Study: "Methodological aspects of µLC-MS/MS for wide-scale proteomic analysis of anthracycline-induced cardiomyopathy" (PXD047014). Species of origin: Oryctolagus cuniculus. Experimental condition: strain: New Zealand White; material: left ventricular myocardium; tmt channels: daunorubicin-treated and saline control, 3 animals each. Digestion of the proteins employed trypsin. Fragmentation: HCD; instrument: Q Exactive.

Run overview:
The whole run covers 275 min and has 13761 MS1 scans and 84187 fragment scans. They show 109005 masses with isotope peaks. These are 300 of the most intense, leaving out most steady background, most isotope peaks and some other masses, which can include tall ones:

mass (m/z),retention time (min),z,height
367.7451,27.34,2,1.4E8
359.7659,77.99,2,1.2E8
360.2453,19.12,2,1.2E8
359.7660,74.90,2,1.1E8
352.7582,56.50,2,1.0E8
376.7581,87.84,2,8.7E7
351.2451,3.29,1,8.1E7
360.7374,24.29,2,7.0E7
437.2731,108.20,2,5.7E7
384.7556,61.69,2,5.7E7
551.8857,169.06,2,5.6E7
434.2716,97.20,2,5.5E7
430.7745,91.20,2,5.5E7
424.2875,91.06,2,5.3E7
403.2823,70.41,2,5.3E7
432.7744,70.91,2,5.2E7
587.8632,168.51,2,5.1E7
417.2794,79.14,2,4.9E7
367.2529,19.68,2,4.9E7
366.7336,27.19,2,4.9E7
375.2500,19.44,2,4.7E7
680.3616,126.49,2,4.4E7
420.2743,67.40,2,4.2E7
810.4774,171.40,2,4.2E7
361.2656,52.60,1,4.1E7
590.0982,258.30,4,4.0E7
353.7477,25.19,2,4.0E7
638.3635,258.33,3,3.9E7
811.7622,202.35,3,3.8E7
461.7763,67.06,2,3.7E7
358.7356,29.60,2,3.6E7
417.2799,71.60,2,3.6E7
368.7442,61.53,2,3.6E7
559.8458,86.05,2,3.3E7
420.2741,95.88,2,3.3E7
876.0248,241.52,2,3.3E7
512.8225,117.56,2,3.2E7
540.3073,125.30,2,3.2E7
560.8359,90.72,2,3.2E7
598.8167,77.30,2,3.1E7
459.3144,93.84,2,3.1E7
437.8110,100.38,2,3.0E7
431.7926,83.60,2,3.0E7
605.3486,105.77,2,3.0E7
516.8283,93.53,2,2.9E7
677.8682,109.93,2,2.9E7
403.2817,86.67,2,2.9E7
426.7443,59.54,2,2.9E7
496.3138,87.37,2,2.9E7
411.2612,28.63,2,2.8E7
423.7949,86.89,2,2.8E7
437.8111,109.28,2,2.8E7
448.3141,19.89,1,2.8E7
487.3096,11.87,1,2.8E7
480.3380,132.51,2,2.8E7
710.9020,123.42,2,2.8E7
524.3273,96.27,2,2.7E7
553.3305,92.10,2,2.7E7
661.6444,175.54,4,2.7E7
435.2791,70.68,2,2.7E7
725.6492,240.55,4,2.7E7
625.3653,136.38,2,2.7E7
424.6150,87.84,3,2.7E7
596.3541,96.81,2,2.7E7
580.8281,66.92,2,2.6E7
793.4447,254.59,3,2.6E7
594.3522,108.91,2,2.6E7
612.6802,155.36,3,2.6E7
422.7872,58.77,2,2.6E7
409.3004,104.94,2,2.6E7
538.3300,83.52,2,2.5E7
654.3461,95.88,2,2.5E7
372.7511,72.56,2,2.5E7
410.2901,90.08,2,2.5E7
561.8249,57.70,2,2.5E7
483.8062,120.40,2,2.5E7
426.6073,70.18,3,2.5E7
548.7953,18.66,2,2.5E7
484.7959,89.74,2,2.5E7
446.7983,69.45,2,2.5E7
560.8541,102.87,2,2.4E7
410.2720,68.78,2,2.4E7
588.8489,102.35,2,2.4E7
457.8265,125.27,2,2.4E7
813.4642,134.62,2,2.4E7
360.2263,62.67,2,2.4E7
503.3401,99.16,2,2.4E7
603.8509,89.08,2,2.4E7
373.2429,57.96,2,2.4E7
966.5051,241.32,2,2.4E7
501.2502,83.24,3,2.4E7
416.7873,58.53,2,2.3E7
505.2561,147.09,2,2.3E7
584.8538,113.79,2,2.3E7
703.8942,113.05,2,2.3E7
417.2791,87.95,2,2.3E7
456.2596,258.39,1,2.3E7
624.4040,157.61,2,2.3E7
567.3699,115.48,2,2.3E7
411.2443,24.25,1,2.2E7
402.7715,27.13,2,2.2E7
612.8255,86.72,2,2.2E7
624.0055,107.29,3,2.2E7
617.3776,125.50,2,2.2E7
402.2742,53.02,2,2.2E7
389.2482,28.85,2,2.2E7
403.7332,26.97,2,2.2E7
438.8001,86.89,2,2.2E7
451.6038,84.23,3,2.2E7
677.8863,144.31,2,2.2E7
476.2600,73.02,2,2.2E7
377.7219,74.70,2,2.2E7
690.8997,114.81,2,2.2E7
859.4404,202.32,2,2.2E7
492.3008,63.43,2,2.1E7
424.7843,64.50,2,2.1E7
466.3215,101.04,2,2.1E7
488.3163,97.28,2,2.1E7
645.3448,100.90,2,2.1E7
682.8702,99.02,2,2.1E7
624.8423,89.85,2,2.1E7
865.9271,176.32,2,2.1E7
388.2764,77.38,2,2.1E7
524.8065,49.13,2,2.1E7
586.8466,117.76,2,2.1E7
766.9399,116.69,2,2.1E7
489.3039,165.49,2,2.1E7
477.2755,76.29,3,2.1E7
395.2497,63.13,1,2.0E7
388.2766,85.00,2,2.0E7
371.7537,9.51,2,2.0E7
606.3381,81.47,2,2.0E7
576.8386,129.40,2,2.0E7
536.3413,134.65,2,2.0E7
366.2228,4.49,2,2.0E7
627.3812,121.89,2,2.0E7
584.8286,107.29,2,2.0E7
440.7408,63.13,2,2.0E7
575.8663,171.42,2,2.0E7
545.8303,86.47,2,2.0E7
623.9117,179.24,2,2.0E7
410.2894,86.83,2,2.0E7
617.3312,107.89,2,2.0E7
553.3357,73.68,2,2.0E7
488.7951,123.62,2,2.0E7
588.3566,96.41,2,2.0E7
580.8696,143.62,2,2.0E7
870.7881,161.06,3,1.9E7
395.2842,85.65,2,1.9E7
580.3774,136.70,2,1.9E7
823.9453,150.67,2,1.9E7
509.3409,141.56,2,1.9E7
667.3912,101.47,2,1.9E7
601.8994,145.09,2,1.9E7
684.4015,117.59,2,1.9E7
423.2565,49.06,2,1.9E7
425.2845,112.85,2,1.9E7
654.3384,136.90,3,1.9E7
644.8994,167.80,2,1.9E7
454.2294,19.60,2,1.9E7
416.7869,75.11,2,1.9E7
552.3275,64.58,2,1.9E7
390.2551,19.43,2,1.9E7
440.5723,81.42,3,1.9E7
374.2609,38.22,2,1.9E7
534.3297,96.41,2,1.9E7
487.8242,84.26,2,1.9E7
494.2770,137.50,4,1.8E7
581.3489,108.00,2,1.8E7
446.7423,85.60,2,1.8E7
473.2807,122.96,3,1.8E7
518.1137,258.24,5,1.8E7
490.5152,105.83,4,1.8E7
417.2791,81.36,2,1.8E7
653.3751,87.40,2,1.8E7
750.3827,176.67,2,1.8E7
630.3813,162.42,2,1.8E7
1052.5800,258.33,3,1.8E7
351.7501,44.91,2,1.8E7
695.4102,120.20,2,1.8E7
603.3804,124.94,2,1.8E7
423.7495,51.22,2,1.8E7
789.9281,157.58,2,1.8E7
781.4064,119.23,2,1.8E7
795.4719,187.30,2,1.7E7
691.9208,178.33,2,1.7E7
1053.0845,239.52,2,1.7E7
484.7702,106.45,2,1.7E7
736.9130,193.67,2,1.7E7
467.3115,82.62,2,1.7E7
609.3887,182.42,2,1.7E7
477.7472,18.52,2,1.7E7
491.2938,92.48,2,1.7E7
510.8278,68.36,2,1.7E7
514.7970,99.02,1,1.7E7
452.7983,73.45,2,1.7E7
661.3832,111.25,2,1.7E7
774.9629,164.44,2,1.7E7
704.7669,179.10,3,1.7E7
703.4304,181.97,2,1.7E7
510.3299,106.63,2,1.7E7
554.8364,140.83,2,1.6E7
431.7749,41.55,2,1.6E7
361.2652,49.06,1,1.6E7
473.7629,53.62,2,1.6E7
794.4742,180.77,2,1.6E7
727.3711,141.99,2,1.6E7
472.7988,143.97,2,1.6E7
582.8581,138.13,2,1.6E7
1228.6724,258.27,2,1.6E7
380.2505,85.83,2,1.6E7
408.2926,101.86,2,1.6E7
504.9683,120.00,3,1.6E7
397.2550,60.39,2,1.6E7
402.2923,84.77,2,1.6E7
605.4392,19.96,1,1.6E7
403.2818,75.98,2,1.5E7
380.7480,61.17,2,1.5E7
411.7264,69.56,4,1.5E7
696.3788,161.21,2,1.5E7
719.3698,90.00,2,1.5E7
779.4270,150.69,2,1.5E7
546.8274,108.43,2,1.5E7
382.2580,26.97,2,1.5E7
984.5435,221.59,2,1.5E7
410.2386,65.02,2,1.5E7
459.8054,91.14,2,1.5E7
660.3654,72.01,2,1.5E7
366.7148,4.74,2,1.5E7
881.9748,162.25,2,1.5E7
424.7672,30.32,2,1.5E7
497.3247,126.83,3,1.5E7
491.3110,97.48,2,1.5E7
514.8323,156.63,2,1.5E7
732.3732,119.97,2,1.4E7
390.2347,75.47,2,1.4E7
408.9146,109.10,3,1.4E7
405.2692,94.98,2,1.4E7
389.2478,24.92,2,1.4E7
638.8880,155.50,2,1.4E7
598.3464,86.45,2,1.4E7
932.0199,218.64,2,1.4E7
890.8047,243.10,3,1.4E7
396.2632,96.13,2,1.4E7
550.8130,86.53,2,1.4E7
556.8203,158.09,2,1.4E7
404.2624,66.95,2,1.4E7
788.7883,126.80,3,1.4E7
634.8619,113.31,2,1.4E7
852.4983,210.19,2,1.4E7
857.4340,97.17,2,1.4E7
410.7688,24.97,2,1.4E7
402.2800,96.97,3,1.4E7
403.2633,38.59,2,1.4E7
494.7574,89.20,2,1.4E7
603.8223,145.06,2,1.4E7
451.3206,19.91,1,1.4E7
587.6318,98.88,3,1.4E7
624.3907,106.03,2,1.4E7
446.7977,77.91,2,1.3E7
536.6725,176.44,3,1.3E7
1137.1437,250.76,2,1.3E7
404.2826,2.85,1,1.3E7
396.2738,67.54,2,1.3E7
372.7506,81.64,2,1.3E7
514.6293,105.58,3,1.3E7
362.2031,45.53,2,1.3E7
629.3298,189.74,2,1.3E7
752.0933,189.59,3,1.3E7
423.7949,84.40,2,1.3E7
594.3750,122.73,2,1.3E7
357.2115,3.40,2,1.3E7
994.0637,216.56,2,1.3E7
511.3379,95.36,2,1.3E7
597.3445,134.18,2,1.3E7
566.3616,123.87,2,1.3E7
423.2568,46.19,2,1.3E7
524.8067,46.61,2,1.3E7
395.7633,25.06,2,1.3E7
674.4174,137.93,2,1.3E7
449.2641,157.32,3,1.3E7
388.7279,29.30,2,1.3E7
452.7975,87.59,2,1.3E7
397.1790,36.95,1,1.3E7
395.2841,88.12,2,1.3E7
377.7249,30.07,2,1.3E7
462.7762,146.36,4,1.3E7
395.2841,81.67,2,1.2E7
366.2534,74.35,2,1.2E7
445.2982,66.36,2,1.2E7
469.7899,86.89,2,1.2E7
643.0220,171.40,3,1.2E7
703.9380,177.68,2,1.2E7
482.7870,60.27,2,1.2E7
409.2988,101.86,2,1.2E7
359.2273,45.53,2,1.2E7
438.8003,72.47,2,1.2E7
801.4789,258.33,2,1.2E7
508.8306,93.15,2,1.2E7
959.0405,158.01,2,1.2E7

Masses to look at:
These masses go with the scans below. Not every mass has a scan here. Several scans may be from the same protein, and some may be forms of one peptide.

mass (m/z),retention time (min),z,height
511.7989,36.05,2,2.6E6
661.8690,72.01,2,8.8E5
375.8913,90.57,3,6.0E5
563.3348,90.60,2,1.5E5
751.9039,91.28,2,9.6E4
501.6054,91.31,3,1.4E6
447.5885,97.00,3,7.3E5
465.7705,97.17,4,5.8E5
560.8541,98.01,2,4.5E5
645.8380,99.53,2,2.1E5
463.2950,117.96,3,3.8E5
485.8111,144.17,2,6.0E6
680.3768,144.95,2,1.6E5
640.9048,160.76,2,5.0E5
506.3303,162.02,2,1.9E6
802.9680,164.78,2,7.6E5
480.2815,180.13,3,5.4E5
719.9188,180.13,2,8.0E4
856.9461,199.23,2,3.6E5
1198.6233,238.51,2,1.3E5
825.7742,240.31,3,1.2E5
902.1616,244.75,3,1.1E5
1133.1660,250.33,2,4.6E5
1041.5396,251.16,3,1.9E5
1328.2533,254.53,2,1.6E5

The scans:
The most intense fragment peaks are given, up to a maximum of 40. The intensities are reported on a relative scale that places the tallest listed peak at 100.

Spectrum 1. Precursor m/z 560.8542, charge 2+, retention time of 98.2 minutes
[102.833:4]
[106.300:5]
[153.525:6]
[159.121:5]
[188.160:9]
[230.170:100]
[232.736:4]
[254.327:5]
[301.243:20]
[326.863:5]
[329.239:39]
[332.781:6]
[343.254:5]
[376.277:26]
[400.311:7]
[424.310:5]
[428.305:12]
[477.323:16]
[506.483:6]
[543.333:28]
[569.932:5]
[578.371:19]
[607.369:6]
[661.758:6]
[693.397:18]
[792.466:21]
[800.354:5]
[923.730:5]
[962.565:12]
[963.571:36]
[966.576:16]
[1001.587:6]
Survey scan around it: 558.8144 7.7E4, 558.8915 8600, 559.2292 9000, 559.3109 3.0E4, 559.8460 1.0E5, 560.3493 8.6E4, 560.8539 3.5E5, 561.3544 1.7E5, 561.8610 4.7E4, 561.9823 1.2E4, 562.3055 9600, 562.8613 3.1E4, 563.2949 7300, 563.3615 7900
Fragment matches: no ion series assigned
Best hit: not identified

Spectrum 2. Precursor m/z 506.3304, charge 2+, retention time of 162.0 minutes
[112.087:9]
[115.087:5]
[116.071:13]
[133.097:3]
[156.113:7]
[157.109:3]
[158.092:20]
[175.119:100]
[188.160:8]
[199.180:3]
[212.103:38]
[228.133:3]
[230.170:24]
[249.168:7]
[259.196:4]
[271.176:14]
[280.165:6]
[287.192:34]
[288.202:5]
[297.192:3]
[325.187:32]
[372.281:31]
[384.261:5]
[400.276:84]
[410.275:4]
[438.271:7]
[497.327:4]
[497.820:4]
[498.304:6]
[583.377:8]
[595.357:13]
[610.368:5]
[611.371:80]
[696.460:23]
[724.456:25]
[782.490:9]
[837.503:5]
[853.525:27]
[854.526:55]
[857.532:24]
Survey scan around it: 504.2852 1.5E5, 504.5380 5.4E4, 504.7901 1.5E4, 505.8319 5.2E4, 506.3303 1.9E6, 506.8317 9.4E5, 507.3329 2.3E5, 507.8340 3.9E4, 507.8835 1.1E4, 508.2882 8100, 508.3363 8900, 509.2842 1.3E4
Fragment matches: 175.119 -> y1 +R, 288.202 -> y2 +L, 287.192 -> b1 +[+229.1629]-G, 400.276 -> b2 +I, 497.327 -> b3 +P, 611.371 -> b4 +N, 724.456 -> b5 +L, 157.109 -> y1-18, 158.092 -> y1-17, 271.176 -> y2-17, 384.261 -> y3-17, 498.304 -> y4-17, 595.357 -> y5-17, 259.196 -> a1, 372.281 -> a2, 583.377 -> a4, 696.460 -> a5, 497.820 -> precursor-17^2+, 212.103 -> int. PN, 228.133 -> int. NL, 325.187 -> int. IPN, 438.271 -> int. IPNL, 112.087 -> imm(R-17), 230.170 -> whole tag
Best hit: [+229.1629]-GIPNLLR
P(correct): 90%
Lower-ranked matches: nothing close

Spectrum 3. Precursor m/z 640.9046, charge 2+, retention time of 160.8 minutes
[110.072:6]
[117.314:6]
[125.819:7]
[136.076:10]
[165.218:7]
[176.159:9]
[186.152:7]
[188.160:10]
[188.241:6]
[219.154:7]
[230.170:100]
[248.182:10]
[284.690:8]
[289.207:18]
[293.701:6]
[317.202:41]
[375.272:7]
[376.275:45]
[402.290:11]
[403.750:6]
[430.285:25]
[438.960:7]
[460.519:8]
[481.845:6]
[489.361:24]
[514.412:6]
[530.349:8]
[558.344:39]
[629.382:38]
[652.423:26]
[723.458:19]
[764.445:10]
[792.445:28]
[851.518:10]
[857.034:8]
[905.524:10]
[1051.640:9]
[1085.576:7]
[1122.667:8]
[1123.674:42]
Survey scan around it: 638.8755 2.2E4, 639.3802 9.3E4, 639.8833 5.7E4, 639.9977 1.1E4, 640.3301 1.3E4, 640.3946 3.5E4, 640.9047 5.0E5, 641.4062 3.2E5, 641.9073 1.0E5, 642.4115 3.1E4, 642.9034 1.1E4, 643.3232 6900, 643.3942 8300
Fragment matches: 376.275 -> y1 +K[+229.1629], 489.361 -> y2 +L, 652.423 -> y3 +Y, 723.458 -> y4 +A, 851.518 -> y5 +Q, 317.202 -> b1 +[+229.1629]-S, 430.285 -> b2 +L, 558.344 -> b3 +Q, 629.382 -> b4 +A, 792.445 -> b5 +Y, 905.524 -> b6 +L, 289.207 -> a1, 402.290 -> a2, 530.349 -> a3, 764.445 -> a5, 136.076 -> imm(Y), 230.170 -> whole tag
Best hit: [+229.1629]-SLQAYLK[+229.1629]
P(correct): 99%
Lower-ranked matches: nothing close

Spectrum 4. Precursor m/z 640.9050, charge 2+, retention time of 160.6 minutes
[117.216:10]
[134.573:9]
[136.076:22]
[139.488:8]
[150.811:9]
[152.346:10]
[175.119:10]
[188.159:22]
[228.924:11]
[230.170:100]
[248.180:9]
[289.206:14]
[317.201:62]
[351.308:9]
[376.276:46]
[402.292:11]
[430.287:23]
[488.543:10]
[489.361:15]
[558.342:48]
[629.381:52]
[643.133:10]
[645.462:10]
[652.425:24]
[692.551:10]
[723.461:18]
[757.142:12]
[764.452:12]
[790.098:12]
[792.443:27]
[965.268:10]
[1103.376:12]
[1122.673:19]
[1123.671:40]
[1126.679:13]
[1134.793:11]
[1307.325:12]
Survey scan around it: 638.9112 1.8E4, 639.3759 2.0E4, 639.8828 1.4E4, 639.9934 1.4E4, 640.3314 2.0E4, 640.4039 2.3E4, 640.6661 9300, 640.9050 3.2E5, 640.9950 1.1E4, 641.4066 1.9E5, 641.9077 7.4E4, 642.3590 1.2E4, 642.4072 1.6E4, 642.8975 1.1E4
Same precursor as scan 3 and at about the same time. Recurring here: that scan's b2, b3, b4, b5, y1, y2, y3 and y4.
Fragment matches: 376.276 -> y1 +K[+229.1629], 489.361 -> y2 +L, 652.425 -> y3 +Y, 723.461 -> y4 +A, 317.201 -> b1 +[+229.1629]-S, 430.287 -> b2 +L, 558.342 -> b3 +Q, 629.381 -> b4 +A, 792.443 -> b5 +Y, 289.206 -> a1, 402.292 -> a2, 764.452 -> a5, 136.076 -> imm(Y), 230.170 -> whole tag
Best hit: [+229.1629]-SLQAYLK[+229.1629]
P(correct): 99%
Lower-ranked matches: nothing close

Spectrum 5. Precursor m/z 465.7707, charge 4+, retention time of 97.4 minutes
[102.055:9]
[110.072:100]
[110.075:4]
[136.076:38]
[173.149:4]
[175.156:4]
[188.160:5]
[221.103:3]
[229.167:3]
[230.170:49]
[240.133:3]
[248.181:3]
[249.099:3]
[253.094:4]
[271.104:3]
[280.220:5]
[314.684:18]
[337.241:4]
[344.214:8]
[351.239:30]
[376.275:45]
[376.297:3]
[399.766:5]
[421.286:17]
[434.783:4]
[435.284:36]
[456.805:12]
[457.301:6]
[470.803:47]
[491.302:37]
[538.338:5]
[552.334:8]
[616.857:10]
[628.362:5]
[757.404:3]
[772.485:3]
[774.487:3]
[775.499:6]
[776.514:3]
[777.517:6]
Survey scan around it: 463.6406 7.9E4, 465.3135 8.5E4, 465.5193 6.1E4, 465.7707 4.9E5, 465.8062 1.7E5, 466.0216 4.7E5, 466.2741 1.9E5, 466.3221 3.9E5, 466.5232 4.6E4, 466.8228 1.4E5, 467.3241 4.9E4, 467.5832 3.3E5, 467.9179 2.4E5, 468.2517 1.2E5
Fragment matches: 376.275 -> y1 +K[+229.1629], 491.302 -> y2 +D, 628.362 -> y3 +H, 314.684 -> y3^2+, 757.404 -> y4 +E, 351.239 -> b2^2+ +[+229.1629]-K[+229.1629]N, 399.766 -> b3^2+ +P, 435.284 -> b4^2+ +A, 470.803 -> b5^2+ +A, 552.334 -> b6^2+ +Y, 616.857 -> b7^2+ +E, 240.133 -> int. PAA, 253.094 -> int. HD, 102.055 -> imm(E), 110.072 -> imm(H), 136.076 -> imm(Y), 230.170 -> whole tag
Best hit: [+229.1629]-K[+229.1629]NPAAYEHDK[+229.1629]
P(correct): 99%
Lower-ranked matches: nothing close

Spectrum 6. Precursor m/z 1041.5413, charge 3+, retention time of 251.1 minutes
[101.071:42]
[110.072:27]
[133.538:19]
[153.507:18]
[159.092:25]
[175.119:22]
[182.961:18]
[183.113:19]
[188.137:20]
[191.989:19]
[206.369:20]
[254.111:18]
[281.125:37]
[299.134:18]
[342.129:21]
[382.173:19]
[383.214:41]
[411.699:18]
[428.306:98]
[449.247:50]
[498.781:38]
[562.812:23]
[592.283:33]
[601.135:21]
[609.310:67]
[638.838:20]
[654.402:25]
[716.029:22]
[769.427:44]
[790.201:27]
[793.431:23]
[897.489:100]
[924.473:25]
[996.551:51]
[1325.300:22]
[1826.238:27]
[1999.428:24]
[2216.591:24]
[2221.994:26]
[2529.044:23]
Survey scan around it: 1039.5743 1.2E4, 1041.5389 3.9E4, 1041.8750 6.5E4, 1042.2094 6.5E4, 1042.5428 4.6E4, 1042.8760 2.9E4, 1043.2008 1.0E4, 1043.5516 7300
Fragment matches: 175.119 -> y1 +R, 383.214 -> y3 +HA, 609.310 -> y5 +PE, 793.431 -> y7 +AI, 924.473 -> y8 +M, 428.306 -> b2 +[+229.1629]-VV, 654.402 -> b4 +PE, 769.427 -> b5 +D, 897.489 -> b6 +Q, 996.551 -> b7 +V, 592.283 -> y5-17, 342.129 -> int. PED, 101.071 -> imm(Q), 110.072 -> imm(H), 159.092 -> imm(W)
Best hit: [+229.1629]-VVPEDQVQSTALSVMAQWMAIPEHAR
P(correct): 90%
Lower-ranked matches: nothing close

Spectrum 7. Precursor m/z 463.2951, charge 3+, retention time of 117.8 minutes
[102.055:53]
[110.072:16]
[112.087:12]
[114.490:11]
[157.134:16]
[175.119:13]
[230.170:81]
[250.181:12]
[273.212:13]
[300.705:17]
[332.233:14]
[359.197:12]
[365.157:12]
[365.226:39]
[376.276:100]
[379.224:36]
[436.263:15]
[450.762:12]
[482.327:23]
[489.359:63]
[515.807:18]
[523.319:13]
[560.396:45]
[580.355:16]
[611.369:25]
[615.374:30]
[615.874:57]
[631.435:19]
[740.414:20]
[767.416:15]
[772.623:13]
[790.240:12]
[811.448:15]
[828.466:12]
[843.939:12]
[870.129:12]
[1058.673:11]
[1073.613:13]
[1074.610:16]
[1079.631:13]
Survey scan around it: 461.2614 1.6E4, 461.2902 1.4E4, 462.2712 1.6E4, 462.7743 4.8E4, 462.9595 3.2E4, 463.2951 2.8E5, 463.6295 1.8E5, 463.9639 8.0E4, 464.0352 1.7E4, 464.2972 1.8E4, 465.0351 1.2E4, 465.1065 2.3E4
Fragment matches: 376.276 -> y1 +K[+229.1629], 489.359 -> y2 +L, 560.396 -> y3 +A, 631.435 -> y4 +A, 523.319 -> y7^2+ +REE, 250.181 -> b2^2+ +[+229.1629]-LR, 379.224 -> b4^2+ +EE, 482.327 -> b2-17, 611.369 -> b3-17, 740.414 -> b4-17, 811.448 -> b5-17, 102.055 -> imm(E), 112.087 -> imm(R-17), 230.170 -> whole tag
Best hit: [+229.1629]-LREEAALK[+229.1629]
P(correct): 99%
Lower-ranked matches: nothing close

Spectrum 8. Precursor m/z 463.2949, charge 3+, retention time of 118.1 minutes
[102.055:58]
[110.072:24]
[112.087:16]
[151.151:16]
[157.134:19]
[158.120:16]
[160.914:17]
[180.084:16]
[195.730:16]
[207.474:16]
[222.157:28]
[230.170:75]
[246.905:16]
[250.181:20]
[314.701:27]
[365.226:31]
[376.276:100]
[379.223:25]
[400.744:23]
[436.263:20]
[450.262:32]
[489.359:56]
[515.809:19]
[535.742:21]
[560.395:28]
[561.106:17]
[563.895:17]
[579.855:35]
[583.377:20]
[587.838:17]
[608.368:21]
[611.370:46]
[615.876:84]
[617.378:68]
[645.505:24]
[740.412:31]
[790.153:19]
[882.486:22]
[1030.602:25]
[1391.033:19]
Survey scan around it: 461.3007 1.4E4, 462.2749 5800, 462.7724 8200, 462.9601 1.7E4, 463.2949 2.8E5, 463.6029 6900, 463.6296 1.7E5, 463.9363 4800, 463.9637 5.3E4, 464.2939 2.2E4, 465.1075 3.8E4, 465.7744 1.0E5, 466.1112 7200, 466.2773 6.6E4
Same precursor as scan 7 and at about the same time. Recurring here: scan 7's b2^2+, b4^2+, y1, y2 and y3.
Fragment matches: 376.276 -> y1 +K[+229.1629], 489.359 -> y2 +L, 560.395 -> y3 +A, 250.181 -> b2^2+ +[+229.1629]-LR, 314.701 -> b3^2+ +E, 379.223 -> b4^2+ +E, 450.262 -> b6^2+ +AA, 611.370 -> b3-17, 740.412 -> b4-17, 882.486 -> b6-17, 102.055 -> imm(E), 112.087 -> imm(R-17), 230.170 -> whole tag
Best hit: [+229.1629]-LREEAALK[+229.1629]
P(correct): 99%
Lower-ranked matches: nothing close

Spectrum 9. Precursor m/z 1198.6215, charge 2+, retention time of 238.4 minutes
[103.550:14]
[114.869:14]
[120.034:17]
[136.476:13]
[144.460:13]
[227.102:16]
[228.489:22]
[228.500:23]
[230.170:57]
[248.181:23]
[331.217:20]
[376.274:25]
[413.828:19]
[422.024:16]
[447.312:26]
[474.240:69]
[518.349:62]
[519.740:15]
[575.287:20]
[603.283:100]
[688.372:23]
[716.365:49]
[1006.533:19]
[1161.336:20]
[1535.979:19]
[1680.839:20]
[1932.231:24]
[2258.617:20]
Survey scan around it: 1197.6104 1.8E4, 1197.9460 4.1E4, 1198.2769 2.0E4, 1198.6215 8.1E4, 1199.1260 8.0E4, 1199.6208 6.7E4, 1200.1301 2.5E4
Fragment matches: 376.274 -> y1 +K[+229.1629], 447.312 -> y2 +A, 518.349 -> y3 +A, 1006.533 -> y7, 474.240 -> b2 +[+229.1629]-ED, 603.283 -> b3 +E, 716.365 -> b4 +I, 331.217 -> a1, 575.287 -> a3, 688.372 -> a4, 227.102 -> int. PE, 230.170 -> whole tag
Best hit: [+229.1629]-EDEIPETISFEMLDAAK[+229.1629]
P(correct): 90%
Lower-ranked matches: nothing close

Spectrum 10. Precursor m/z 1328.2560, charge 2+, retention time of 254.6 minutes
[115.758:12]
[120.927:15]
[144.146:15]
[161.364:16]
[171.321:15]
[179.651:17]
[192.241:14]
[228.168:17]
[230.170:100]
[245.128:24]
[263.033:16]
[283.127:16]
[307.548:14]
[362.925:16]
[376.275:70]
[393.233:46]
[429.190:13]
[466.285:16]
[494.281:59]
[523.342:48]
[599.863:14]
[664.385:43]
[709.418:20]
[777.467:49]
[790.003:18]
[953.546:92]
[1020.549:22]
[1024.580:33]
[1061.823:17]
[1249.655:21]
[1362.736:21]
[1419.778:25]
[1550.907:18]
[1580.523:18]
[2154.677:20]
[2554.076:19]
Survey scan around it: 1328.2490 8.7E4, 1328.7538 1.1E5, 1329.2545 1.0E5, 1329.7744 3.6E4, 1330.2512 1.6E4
Fragment matches: 376.275 -> y1 +K[+229.1629], 523.342 -> y2 +F, 709.418 -> y3 +W, 953.546 -> y5 +PF, 1024.580 -> y6 +A, 393.233 -> b1 +[+229.1629]-Y, 494.281 -> b2 +T, 664.385 -> b4 +IG, 777.467 -> b5 +L, 1020.549 -> b7 +NE, 1249.655 -> b9 +TQ, 1362.736 -> b10 +L, 1419.778 -> b11 +G, 466.285 -> a2, 245.128 -> int. PF, 230.170 -> whole tag
Best hit: [+229.1629]-YTIGLNETQLGIVAPFWFK[+229.1629]
P(correct): 99%
Lower-ranked matches: nothing close

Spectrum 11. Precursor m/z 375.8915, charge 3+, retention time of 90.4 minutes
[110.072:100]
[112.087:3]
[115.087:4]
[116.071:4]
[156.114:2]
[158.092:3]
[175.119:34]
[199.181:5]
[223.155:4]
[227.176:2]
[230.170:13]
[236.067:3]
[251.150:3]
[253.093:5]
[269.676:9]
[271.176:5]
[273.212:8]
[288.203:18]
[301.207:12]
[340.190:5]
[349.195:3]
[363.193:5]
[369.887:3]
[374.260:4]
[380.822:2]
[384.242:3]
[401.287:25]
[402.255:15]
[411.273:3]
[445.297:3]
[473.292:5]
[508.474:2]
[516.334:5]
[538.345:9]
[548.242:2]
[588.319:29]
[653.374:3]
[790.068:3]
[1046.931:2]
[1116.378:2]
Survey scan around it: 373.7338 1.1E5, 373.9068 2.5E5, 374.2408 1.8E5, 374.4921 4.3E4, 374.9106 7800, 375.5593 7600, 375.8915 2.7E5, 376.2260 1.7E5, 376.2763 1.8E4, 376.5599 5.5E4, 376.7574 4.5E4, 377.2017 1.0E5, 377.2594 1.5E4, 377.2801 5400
Fragment matches: 175.119 -> y1 +R, 288.203 -> y2 +L, 401.287 -> y3 +L, 538.345 -> y4 +H, 269.676 -> y4^2+, 653.374 -> y5 +D, 301.207 -> b1 +[+229.1629]-A, 402.255 -> b2 +T, 473.292 -> b3 +A, 588.319 -> b4 +D, 363.193 -> b5^2+ +H, 158.092 -> y1-17, 271.176 -> y2-17, 384.242 -> b2-18, 273.212 -> a1, 374.260 -> a2, 445.297 -> a3, 369.887 -> precursor-18^3+, 199.181 -> int. LL-28, 223.155 -> int. HL-28, 227.176 -> int. LL, 251.150 -> int. HL, 253.093 -> int. DH, 110.072 -> imm(H), 112.087 -> imm(R-17), 230.170 -> whole tag
Best hit: [+229.1629]-ATADHLLR
P(correct): 99%
Lower-ranked matches: nothing close

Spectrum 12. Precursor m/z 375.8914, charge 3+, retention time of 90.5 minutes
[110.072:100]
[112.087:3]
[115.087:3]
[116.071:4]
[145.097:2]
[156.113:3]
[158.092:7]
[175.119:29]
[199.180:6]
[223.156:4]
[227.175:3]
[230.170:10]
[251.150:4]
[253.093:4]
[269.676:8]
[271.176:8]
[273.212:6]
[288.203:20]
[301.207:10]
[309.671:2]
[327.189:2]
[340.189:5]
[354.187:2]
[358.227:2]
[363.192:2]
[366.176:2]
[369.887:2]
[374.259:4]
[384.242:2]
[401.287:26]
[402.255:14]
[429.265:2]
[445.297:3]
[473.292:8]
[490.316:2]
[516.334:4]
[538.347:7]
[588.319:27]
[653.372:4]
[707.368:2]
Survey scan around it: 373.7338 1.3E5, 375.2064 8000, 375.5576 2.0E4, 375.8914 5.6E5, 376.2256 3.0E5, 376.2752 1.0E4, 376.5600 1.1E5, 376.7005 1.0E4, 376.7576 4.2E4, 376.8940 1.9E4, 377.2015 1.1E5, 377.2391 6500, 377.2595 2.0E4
Same precursor as scan 11 and at about the same time. Shared peaks include that scan's b4, b5^2+, y1, y2, y3, y4, y4^2+ and y5.
Fragment matches: 175.119 -> y1 +R, 288.203 -> y2 +L, 401.287 -> y3 +L, 538.347 -> y4 +H, 269.676 -> y4^2+, 653.372 -> y5 +D, 327.189 -> y5^2+, 301.207 -> b1 +[+229.1629]-A, 402.255 -> b2 +T, 473.292 -> b3 +A, 588.319 -> b4 +D, 363.192 -> b5^2+ +H, 158.092 -> y1-17, 271.176 -> y2-17, 384.242 -> b2-18, 707.368 -> b5-18, 354.187 -> b5-18^2+, 273.212 -> a1, 374.259 -> a2, 445.297 -> a3, 369.887 -> precursor-18^3+, 199.180 -> int. LL-28, 223.156 -> int. HL-28, 227.175 -> int. LL, 251.150 -> int. HL, 253.093 -> int. DH, 366.176 -> int. DHL, 110.072 -> imm(H), 112.087 -> imm(R-17), 230.170 -> whole tag
Best hit: [+229.1629]-ATADHLLR
P(correct): 99%
Lower-ranked matches: nothing close

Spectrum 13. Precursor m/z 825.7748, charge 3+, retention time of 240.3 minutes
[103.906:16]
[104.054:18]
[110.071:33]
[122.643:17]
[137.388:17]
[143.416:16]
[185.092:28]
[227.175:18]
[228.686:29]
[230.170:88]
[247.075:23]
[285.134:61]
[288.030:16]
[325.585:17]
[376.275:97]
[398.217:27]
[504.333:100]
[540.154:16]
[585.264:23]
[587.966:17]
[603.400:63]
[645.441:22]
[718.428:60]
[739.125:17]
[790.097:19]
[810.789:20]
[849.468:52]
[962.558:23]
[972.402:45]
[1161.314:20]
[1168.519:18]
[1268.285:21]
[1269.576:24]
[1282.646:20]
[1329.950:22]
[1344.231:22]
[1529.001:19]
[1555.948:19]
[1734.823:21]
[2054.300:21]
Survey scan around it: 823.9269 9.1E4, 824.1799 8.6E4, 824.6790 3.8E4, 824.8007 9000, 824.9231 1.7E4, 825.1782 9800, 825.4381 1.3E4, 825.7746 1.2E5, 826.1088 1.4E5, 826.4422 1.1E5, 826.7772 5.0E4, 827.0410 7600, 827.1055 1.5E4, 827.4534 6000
Fragment matches: 376.275 -> y1 +K[+229.1629], 504.333 -> y2 +Q, 603.400 -> y3 +V, 718.428 -> y4 +D, 849.468 -> y5 +M, 962.558 -> y6 +I, 285.134 -> b2 +FH, 398.217 -> b3 +I, 972.402 -> b8, 1168.519 -> b10-18, 1269.576 -> b11-18, 227.175 -> int. LI, 247.075 -> int. MD, 104.054 -> imm(M), 110.071 -> imm(H), 230.170 -> whole tag
Best hit: FHIENTDDLTTLIIMDVQK[+229.1629]
P(correct): 99%
Lower-ranked matches: nothing close

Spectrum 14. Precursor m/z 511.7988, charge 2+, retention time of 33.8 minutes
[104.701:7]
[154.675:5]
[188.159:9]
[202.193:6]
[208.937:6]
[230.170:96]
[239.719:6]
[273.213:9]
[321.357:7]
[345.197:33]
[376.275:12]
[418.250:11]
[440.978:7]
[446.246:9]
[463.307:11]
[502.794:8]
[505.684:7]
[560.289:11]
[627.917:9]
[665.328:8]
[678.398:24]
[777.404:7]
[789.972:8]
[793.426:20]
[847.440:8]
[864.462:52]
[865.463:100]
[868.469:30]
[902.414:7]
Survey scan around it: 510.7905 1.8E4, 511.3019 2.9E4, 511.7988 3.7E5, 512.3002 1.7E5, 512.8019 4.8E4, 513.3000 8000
Fragment matches: no ion series assigned
Best hit: unidentified

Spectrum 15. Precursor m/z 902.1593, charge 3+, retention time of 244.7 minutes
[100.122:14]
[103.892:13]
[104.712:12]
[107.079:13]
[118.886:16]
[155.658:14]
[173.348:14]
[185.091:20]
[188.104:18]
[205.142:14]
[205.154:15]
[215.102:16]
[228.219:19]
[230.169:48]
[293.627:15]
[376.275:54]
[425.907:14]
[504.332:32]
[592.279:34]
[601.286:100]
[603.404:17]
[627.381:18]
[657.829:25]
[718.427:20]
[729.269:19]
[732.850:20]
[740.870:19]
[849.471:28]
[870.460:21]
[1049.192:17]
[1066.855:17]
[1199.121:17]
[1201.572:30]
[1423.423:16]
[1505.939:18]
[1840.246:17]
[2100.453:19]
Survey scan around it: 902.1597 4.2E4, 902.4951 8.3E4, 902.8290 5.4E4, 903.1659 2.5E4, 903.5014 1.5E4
Relative to scan 13, the neutral mass is about 229.15 Da heavier. Shared peaks include that scan's y1, y2, y3, y4 and y5. Moved by the same mass: scan 13's b3 to 627.381, b8 to 1201.572.
Fragment matches: 376.275 -> y1 +K[+229.1629], 504.332 -> y2 +Q, 603.404 -> y3 +V, 718.427 -> y4 +D, 849.471 -> y5 +M, 627.381 -> b3 +[+229.1629]-FHI, 870.460 -> b5 +EN, 1201.572 -> b8 +TDD, 601.286 -> b8^2+, 657.829 -> b9^2+ +L, 592.279 -> b8-18^2+, 215.102 -> int. DV, 230.169 -> whole tag
Best hit: [+229.1629]-FHIENTDDLTTLIIMDVQK[+229.1629]
P(correct): 99%
Lower-ranked matches: nothing close

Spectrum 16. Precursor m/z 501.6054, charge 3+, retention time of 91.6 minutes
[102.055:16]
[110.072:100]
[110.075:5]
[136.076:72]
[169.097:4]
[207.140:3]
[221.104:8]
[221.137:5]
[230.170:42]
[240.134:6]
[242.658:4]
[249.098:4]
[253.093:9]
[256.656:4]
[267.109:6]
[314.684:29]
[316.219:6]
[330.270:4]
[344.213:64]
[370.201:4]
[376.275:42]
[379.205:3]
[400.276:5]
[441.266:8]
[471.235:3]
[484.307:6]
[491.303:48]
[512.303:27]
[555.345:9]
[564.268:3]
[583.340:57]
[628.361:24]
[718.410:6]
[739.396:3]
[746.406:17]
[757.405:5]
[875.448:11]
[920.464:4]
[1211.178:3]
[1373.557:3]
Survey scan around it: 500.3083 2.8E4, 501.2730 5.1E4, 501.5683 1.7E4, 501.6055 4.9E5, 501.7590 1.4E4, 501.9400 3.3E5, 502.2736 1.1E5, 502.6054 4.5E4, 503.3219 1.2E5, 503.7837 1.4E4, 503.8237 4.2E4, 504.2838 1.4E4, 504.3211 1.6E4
Relative to scan 5, the neutral mass is about 357.26 Da lighter. The peaks in common include that scan's y1, y2, y3, y3^2+ and y4.
Fragment matches: 376.275 -> y1 +K[+229.1629], 491.303 -> y2 +D, 628.361 -> y3 +H, 314.684 -> y3^2+, 757.405 -> y4 +E, 379.205 -> y4^2+, 920.464 -> y5 +Y, 344.213 -> b1 +[+229.1629]-N, 441.266 -> b2 +P, 512.303 -> b3 +A, 583.340 -> b4 +A, 746.406 -> b5 +Y, 875.448 -> b6 +E, 564.268 -> b8^2+ +HD, 739.396 -> y4-18, 370.201 -> y4-18^2+, 316.219 -> a1, 484.307 -> a3, 555.345 -> a4, 718.410 -> a5, 169.097 -> int. PA, 240.134 -> int. PAA, 249.098 -> int. EH-18, 253.093 -> int. HD, 267.109 -> int. EH, 102.055 -> imm(E), 110.072 -> imm(H), 136.076 -> imm(Y), 230.170 -> whole tag
Best hit: [+229.1629]-NPAAYEHDK[+229.1629]
P(correct): 99%
Lower-ranked matches: nothing close

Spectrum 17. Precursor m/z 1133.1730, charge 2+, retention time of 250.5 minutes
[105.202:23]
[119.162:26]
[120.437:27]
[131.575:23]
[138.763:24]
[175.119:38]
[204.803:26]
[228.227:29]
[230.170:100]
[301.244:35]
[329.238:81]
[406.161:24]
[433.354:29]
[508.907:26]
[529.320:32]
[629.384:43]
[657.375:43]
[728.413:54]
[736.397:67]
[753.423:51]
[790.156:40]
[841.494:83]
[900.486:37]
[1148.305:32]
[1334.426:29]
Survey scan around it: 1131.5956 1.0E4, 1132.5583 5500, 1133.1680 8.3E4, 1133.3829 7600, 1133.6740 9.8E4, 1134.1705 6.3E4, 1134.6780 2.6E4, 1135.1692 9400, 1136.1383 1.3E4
Fragment matches: 175.119 -> y1 +R, 753.423 -> y7, 900.486 -> y8 +F, 329.238 -> b1 +[+229.1629]-V, 529.320 -> b3 +AE, 657.375 -> b4 +Q, 728.413 -> b5 +A, 841.494 -> b6 +L, 736.397 -> y7-17, 301.244 -> a1, 629.384 -> a4, 230.170 -> whole tag
Best hit: [+229.1629]-VAEQALQLGLLFPPAEALR
P(correct): 90%
Lower-ranked matches: nothing close

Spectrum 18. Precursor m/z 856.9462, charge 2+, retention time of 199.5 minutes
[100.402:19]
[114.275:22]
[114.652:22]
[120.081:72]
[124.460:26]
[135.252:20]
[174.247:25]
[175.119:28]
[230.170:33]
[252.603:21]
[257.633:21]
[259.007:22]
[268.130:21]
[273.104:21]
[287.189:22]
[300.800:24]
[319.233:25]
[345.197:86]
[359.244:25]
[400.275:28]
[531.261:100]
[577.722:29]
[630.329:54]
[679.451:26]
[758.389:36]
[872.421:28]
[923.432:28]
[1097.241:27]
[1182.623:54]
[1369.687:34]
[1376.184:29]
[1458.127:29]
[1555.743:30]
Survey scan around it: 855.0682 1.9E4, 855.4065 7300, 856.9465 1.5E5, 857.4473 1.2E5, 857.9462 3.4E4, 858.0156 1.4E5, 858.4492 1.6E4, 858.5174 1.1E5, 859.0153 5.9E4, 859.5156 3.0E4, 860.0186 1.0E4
Fragment matches: 175.119 -> y1 +R, 1182.623 -> y10, 345.197 -> b1 +[+229.1629]-D, 531.261 -> b3 +AD, 630.329 -> b4 +V, 758.389 -> b5 +Q, 120.081 -> imm(F), 230.170 -> whole tag
Best hit: [+229.1629]-DADVQNFVSFVSR
P(correct): 99%
Lower-ranked matches: nothing close

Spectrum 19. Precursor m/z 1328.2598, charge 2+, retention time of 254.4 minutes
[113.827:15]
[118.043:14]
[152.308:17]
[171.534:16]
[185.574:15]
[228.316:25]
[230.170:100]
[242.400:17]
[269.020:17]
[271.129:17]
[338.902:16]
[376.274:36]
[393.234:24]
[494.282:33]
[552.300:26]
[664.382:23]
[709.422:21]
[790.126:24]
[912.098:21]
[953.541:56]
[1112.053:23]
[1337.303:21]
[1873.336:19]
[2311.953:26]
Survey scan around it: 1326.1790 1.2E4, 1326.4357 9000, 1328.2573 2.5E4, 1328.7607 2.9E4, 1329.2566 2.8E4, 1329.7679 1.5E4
The same precursor as scan 10 and at about the same time. The peaks in common include scan 10's b1, b2, b4, y1, y3 and y5.
Fragment matches: 376.274 -> y1 +K[+229.1629], 709.422 -> y3 +WF, 953.541 -> y5 +PF, 393.234 -> b1 +[+229.1629]-Y, 494.282 -> b2 +T, 664.382 -> b4 +IG, 230.170 -> whole tag
Best hit: [+229.1629]-YTIGLNETQLGIVAPFWFK[+229.1629]
P(correct): 90%
Lower-ranked matches: nothing close

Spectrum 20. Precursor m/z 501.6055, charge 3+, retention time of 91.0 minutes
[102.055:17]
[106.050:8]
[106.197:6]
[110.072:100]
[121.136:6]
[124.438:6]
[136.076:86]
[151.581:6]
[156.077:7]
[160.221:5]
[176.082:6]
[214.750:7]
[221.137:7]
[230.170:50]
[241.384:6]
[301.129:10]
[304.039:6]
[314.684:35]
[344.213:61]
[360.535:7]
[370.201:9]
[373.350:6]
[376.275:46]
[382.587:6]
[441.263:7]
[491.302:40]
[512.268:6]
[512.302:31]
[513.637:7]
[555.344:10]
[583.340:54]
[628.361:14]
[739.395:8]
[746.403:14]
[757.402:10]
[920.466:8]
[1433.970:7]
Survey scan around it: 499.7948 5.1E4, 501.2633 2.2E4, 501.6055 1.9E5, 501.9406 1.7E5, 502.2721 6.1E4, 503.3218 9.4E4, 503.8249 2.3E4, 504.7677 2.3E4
The same precursor as scan 16. The peaks in common include scan 16's b4, b5, y1, y2, y3, y3^2+, y4 and y5.
Fragment matches: 376.275 -> y1 +K[+229.1629], 491.302 -> y2 +D, 628.361 -> y3 +H, 314.684 -> y3^2+, 757.402 -> y4 +E, 920.466 -> y5 +Y, 344.213 -> b1 +[+229.1629]-N, 441.263 -> b2 +P, 512.302 -> b3 +A, 583.340 -> b4 +A, 746.403 -> b5 +Y, 739.395 -> y4-18, 370.201 -> y4-18^2+, 555.344 -> a4, 102.055 -> imm(E), 110.072 -> imm(H), 136.076 -> imm(Y), 230.170 -> whole tag
Best hit: [+229.1629]-NPAAYEHDK[+229.1629]
P(correct): 99%
Lower-ranked matches: nothing close

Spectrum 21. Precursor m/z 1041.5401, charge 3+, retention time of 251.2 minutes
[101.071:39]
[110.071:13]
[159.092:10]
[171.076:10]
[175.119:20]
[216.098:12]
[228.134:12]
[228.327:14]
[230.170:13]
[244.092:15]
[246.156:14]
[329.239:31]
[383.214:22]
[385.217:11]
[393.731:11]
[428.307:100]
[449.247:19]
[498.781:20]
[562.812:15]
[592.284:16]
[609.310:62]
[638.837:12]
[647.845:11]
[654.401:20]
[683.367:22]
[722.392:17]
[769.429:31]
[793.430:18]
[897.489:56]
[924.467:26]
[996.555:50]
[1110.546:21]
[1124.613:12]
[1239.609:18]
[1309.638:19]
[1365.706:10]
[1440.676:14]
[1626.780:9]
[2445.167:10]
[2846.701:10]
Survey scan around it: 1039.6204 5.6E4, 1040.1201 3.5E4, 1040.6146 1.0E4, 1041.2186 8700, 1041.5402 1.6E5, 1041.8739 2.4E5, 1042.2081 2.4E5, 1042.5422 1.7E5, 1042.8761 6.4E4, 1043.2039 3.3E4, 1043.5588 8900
Same precursor as scan 6 and at about the same time. Recurring here: scan 6's b5, b6, b7, y1, y3, y5, y7 and y8.
Fragment matches: 175.119 -> y1 +R, 246.156 -> y2 +A, 383.214 -> y3 +H, 609.310 -> y5 +PE, 722.392 -> y6 +I, 793.430 -> y7 +A, 924.467 -> y8 +M, 1110.546 -> y9 +W, 1309.638 -> y11 +AQ, 1440.676 -> y12 +M, 1626.780 -> y14 +SV, 329.239 -> b1 +[+229.1629]-V, 428.307 -> b2 +V, 654.401 -> b4 +PE, 769.429 -> b5 +D, 897.489 -> b6 +Q, 996.555 -> b7 +V, 1124.613 -> b8 +Q, 592.284 -> y5-17, 216.098 -> int. QS, 228.134 -> int. QV, 244.092 -> int. DQ, 101.071 -> imm(Q), 110.071 -> imm(H), 159.092 -> imm(W), 230.170 -> whole tag
Best hit: [+229.1629]-VVPEDQVQSTALSVMAQWMAIPEHAR
P(correct): 99%
Lower-ranked matches: nothing close

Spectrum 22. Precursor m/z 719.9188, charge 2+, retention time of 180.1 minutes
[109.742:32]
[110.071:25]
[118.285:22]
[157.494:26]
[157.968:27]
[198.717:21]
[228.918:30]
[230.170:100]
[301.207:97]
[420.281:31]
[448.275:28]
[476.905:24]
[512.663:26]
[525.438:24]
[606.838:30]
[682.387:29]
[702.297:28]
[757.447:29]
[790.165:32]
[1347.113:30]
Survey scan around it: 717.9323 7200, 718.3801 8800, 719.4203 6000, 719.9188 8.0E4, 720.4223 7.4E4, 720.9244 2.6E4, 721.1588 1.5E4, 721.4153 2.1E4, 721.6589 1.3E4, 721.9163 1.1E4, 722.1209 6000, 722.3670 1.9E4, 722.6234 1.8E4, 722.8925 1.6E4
Fragment matches: 757.447 -> y4, 301.207 -> b1 +[+229.1629]-A, 448.275 -> b2 +F, 682.387 -> b4 +PH, 420.281 -> a2, 110.071 -> imm(H), 230.170 -> whole tag
Best hit: [+229.1629]-AFPHFFSK[+229.1629]
P(correct): 90%
Lower-ranked matches: nothing close

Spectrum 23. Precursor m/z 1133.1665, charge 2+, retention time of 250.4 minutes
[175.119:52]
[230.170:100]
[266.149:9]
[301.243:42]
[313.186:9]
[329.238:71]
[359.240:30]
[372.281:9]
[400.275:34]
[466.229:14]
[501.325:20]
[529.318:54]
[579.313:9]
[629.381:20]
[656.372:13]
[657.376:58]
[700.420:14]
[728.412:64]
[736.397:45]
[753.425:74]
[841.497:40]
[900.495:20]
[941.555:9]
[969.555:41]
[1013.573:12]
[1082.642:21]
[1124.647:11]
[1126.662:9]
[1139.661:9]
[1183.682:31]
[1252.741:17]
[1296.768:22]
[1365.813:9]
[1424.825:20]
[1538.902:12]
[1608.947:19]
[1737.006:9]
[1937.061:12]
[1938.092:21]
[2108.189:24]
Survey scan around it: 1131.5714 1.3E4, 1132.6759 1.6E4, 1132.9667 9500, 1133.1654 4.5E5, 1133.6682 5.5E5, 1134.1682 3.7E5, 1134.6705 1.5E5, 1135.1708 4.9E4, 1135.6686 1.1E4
The same precursor as scan 17 and at about the same time. The peaks in common include scan 17's b1, b3, b4, b5, b6, y1, y7 and y8.
Fragment matches: 175.119 -> y1 +R, 359.240 -> y3 +AL, 656.372 -> y6 +PAE, 753.425 -> y7 +P, 900.495 -> y8 +F, 1013.573 -> y9 +L, 1126.662 -> y10 +L, 1183.682 -> y11 +G, 1296.768 -> y12 +L, 1424.825 -> y13 +Q, 1608.947 -> y15 +AL, 1737.006 -> y16 +Q, 329.238 -> b1 +[+229.1629]-V, 400.275 -> b2 +A, 529.318 -> b3 +E, 657.376 -> b4 +Q, 728.412 -> b5 +A, 841.497 -> b6 +L, 969.555 -> b7 +Q, 1082.642 -> b8 +L, 1139.661 -> b9 +G, 1252.741 -> b10 +L, 736.397 -> y7-17, 301.243 -> a1, 372.281 -> a2, 501.325 -> a3, 629.381 -> a4, 700.420 -> a5, 941.555 -> a7, 1124.647 -> precursor-17^2+, 266.149 -> int. PPA, 313.186 -> int. QAL, 466.229 -> int. PPAEA, 579.313 -> int. PPAEAL, 230.170 -> whole tag
Best hit: [+229.1629]-VAEQALQLGLLFPPAEALR
P(correct): 99%
Lower-ranked matches: nothing close

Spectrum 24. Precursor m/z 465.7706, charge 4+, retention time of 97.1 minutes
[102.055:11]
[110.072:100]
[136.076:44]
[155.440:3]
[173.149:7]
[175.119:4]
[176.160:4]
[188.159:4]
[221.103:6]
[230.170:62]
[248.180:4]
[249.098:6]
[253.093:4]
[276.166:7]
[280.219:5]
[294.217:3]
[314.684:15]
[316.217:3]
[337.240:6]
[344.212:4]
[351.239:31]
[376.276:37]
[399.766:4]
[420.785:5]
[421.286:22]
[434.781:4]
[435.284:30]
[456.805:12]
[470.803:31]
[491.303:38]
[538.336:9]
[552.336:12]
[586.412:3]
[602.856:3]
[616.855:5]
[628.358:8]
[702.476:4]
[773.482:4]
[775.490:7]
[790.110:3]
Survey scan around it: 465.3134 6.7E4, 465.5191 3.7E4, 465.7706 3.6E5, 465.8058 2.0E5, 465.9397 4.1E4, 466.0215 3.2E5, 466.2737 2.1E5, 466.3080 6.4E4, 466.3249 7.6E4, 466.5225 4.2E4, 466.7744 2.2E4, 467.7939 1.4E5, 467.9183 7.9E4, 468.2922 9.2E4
The same precursor as scan 5 and at about the same time. Recurring here: scan 5's b4^2+, b5^2+, b6^2+, b7^2+, y1, y2, y3 and y3^2+.
Fragment matches: 376.276 -> y1 +K[+229.1629], 491.303 -> y2 +D, 628.358 -> y3 +H, 314.684 -> y3^2+, 294.217 -> b1^2+ +[+229.1629]-K[+229.1629], 351.239 -> b2^2+ +N, 399.766 -> b3^2+ +P, 435.284 -> b4^2+ +A, 470.803 -> b5^2+ +A, 552.336 -> b6^2+ +Y, 616.855 -> b7^2+ +E, 253.093 -> int. HD, 102.055 -> imm(E), 110.072 -> imm(H), 136.076 -> imm(Y), 230.170 -> whole tag
Best hit: [+229.1629]-K[+229.1629]NPAAYEHDK[+229.1629]
P(correct): 99%
Lower-ranked matches: nothing close

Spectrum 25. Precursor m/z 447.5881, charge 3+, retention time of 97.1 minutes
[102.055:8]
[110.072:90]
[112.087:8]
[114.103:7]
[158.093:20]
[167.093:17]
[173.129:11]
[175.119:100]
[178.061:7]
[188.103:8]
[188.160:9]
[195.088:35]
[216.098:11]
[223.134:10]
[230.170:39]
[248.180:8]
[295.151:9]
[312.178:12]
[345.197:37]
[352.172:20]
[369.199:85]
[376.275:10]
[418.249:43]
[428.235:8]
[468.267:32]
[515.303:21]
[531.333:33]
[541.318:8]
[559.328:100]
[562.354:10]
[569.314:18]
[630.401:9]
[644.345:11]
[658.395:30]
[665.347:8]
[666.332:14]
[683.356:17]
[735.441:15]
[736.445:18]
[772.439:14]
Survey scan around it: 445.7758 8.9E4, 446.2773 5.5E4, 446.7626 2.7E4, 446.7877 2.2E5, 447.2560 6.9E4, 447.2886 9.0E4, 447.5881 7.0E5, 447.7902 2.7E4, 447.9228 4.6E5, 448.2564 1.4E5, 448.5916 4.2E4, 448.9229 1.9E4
Fragment matches: 175.119 -> y1 +R, 312.178 -> y2 +H, 369.199 -> y3 +G, 468.267 -> y4 +V, 569.314 -> y5 +T, 683.356 -> y6 +N, 345.197 -> b1 +[+229.1629]-D, 559.328 -> b3 +TL, 658.395 -> b4 +V, 772.439 -> b5 +N, 158.093 -> y1-17, 295.151 -> y2-17, 352.172 -> y3-17, 665.347 -> y6-18, 666.332 -> y6-17, 428.235 -> b2-18, 541.318 -> b3-18, 418.249 -> a2, 531.333 -> a3, 630.401 -> a4, 167.093 -> int. GH-28, 188.103 -> int. NT-28, 195.088 -> int. GH, 216.098 -> int. NT, 110.072 -> imm(H), 112.087 -> imm(R-17), 230.170 -> whole tag
Best hit: [+229.1629]-DTLVNTVGHR
P(correct): 99%
Lower-ranked matches: nothing close

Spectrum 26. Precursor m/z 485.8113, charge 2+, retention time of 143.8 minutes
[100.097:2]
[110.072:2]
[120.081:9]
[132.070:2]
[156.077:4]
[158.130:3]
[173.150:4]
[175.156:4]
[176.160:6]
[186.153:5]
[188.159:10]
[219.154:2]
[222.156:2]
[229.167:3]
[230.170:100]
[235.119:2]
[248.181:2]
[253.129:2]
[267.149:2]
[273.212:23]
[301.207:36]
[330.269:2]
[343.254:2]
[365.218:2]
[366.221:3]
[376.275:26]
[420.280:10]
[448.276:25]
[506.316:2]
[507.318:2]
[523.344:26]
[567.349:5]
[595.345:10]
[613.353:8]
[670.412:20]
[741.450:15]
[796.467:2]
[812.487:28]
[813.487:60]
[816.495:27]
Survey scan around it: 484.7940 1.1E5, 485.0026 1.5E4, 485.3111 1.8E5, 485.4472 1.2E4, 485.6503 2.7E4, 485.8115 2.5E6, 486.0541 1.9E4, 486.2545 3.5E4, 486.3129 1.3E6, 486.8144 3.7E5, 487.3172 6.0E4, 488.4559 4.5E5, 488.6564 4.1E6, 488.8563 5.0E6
Fragment matches: no ion series assigned
Best hit: no confident match

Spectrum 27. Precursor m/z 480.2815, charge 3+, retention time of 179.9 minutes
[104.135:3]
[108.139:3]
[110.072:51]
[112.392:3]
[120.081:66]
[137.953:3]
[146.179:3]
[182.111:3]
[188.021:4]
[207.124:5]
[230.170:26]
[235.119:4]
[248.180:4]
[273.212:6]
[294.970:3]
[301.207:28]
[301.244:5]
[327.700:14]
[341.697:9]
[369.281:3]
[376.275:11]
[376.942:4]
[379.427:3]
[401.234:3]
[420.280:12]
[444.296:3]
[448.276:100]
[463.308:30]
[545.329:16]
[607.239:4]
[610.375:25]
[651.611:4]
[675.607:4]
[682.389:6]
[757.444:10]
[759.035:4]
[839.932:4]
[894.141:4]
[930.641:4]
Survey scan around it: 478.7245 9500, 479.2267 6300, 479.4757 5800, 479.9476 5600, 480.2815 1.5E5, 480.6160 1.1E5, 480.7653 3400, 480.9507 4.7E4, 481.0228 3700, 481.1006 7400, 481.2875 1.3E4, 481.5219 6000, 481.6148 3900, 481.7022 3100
Same neutral mass as scan 22, at another charge and at about the same time. Recurring here: scan 22's b1, b2, b4 and y4.
Fragment matches: 376.275 -> y1 +K[+229.1629], 463.308 -> y2 +S, 610.375 -> y3 +F, 757.444 -> y4 +F, 301.207 -> b1 +[+229.1629]-A, 448.276 -> b2 +F, 545.329 -> b3 +P, 682.389 -> b4 +H, 341.697 -> b4^2+, 273.212 -> a1, 420.280 -> a2, 207.124 -> int. PH-28, 235.119 -> int. PH, 110.072 -> imm(H), 120.081 -> imm(F), 230.170 -> whole tag
Best hit: [+229.1629]-AFPHFFSK[+229.1629]
P(correct): 99%
Lower-ranked matches: nothing close

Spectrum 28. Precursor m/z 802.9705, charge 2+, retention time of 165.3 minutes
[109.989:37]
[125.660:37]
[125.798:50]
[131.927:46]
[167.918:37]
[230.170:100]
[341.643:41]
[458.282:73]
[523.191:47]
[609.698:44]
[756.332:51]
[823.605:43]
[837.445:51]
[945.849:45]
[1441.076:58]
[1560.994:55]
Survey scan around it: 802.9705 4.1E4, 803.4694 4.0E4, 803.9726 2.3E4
Fragment matches: no ion series assigned
Best hit: none found

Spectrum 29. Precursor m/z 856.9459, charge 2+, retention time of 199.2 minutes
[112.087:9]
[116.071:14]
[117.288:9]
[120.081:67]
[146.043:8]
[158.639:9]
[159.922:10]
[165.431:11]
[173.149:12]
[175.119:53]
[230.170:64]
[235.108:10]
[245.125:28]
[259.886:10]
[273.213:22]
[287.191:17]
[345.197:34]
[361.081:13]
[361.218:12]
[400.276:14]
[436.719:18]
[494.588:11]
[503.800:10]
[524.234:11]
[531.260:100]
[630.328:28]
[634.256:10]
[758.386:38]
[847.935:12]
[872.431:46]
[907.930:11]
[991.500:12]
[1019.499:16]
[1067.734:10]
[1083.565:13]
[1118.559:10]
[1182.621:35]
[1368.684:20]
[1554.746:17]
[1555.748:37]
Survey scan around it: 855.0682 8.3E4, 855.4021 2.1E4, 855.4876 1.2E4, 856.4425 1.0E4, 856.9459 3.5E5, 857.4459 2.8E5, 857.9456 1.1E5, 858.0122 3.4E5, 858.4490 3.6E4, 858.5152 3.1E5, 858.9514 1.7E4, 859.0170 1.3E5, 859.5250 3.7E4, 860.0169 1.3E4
Same precursor as scan 18 and at about the same time. The peaks in common include that scan's b1, b3, b4, b5, y1 and y10.
Fragment matches: 175.119 -> y1 +R, 361.218 -> y3 +VS, 1083.565 -> y9, 1182.621 -> y10 +V, 1368.684 -> y12 +AD, 345.197 -> b1 +[+229.1629]-D, 531.260 -> b3 +AD, 630.328 -> b4 +V, 758.386 -> b5 +Q, 872.431 -> b6 +N, 1019.499 -> b7 +F, 1118.559 -> b8 +V, 245.125 -> y2-17, 991.500 -> a7, 847.935 -> precursor-18^2+, 235.108 -> int. SF, 112.087 -> imm(R-17), 120.081 -> imm(F), 230.170 -> whole tag
Best hit: [+229.1629]-DADVQNFVSFVSR
P(correct): 99%
Lower-ranked matches: nothing close

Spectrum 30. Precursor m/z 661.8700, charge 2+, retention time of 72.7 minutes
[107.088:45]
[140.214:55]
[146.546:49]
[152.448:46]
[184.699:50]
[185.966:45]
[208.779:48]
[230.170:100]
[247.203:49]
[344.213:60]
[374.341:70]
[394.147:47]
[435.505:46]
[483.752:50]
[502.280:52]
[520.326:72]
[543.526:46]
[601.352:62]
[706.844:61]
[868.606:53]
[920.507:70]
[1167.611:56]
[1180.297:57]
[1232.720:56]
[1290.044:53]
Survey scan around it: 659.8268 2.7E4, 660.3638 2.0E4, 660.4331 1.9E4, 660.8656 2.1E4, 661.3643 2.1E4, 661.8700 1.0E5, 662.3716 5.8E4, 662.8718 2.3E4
Fragment matches: 520.326 -> y3 +SGK[+229.1629], 344.213 -> b1 +[+229.1629]-N, 502.280 -> b3 +AS, 601.352 -> b4 +V, 230.170 -> whole tag
Best hit: [+229.1629]-NASVSDSGK[+229.1629]
P(correct): 98%
Lower-ranked matches: nothing close

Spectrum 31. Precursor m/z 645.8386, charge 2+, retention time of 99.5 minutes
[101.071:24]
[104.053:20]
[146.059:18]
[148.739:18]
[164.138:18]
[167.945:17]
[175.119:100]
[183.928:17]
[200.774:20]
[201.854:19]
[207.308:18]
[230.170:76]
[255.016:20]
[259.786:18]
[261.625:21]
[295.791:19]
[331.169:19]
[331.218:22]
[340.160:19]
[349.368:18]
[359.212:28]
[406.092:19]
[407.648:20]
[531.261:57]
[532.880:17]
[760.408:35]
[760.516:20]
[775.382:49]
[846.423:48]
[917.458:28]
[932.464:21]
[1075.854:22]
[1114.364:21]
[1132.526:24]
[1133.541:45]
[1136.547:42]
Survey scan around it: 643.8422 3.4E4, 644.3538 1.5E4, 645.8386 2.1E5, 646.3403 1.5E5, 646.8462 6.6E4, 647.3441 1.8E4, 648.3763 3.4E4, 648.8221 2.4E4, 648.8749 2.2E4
Fragment matches: 175.119 -> y1 +R, 760.408 -> y7, 932.464 -> y9 +GD, 359.212 -> b1 +[+229.1629]-E, 531.261 -> b3 +GD, 775.382 -> b5 +LM, 846.423 -> b6 +A, 917.458 -> b7 +A, 331.218 -> a1, 101.071 -> imm(Q), 104.053 -> imm(M), 230.170 -> whole tag
Best hit: [+229.1629]-EGDLMAAQAR
P(correct): 99%
Lower-ranked matches: nothing close

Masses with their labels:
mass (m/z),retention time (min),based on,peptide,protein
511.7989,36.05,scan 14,unknown,-
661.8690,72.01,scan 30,[+229.1629]-NASVSDSGK[+229.1629],Ig-like domain-containing protein (G1U9S3)
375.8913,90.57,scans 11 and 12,[+229.1629]-ATADHLLR,ECI1
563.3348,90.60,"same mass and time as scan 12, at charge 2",[+229.1629]-ATADHLLR,ECI1
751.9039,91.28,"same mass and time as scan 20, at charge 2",[+229.1629]-NPAAYEHDK[+229.1629],UQCRQ
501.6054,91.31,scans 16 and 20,[+229.1629]-NPAAYEHDK[+229.1629],UQCRQ
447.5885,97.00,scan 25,[+229.1629]-DTLVNTVGHR,ECI1
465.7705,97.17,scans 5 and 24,[+229.1629]-K[+229.1629]NPAAYEHDK[+229.1629],UQCRQ
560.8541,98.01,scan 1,unknown,-
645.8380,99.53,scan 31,[+229.1629]-EGDLMAAQAR,LMNA
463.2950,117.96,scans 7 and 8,[+229.1629]-LREEAALK[+229.1629],FAM162A
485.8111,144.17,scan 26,unknown,-
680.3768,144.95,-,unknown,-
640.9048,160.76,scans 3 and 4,[+229.1629]-SLQAYLK[+229.1629],ECI1
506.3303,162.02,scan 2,[+229.1629]-GIPNLLR,UQCRQ
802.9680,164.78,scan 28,unknown,-
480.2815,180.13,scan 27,[+229.1629]-AFPHFFSK[+229.1629],UQCRQ
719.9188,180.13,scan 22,[+229.1629]-AFPHFFSK[+229.1629],UQCRQ
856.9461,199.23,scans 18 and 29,[+229.1629]-DADVQNFVSFVSR,ECI1
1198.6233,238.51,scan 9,[+229.1629]-EDEIPETISFEMLDAAK[+229.1629],FAM162A
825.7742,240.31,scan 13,FHIENTDDLTTLIIMDVQK[+229.1629],Ig-like domain-containing protein (G1U9S3)
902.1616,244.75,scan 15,[+229.1629]-FHIENTDDLTTLIIMDVQK[+229.1629],Ig-like domain-containing protein (G1U9S3)
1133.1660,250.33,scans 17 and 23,[+229.1629]-VAEQALQLGLLFPPAEALR,ECI1
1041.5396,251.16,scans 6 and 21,[+229.1629]-VVPEDQVQSTALSVMAQWMAIPEHAR,ECI1
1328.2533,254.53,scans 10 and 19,[+229.1629]-YTIGLNETQLGIVAPFWFK[+229.1629],ECI1

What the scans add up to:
- Scans 2, 5, 16, 20, 22, 24 and 27: 4 peptides of Cytochrome b-c1 complex subunit 8 (UQCRQ, G1T5S9). These scans cover residues 26-40 and 73-82 of its 82 residues.
- Scans 3, 4, 6, 10, 11, 12, 17, 18, 19, 21, 23, 25 and 29: 7 peptides of Enoyl-CoA delta isomerase 1, mitochondrial (ECI1, G1U0Y6). These scans cover residues 113-160, 167-192, 202-209, 212-224 and 230-236 of its 243 residues.
- Scans 7, 8 and 9: 2 peptides of Protein FAM162A (FAM162A, G1SI31). These scans cover residues 81-97 and 144-151 of its 155 residues.
- Scans 13, 15 and 30: 2 peptides of Ig-like domain-containing protein (G1U9S3). These scans cover residues 209-217 and 392-410 of its 438 residues.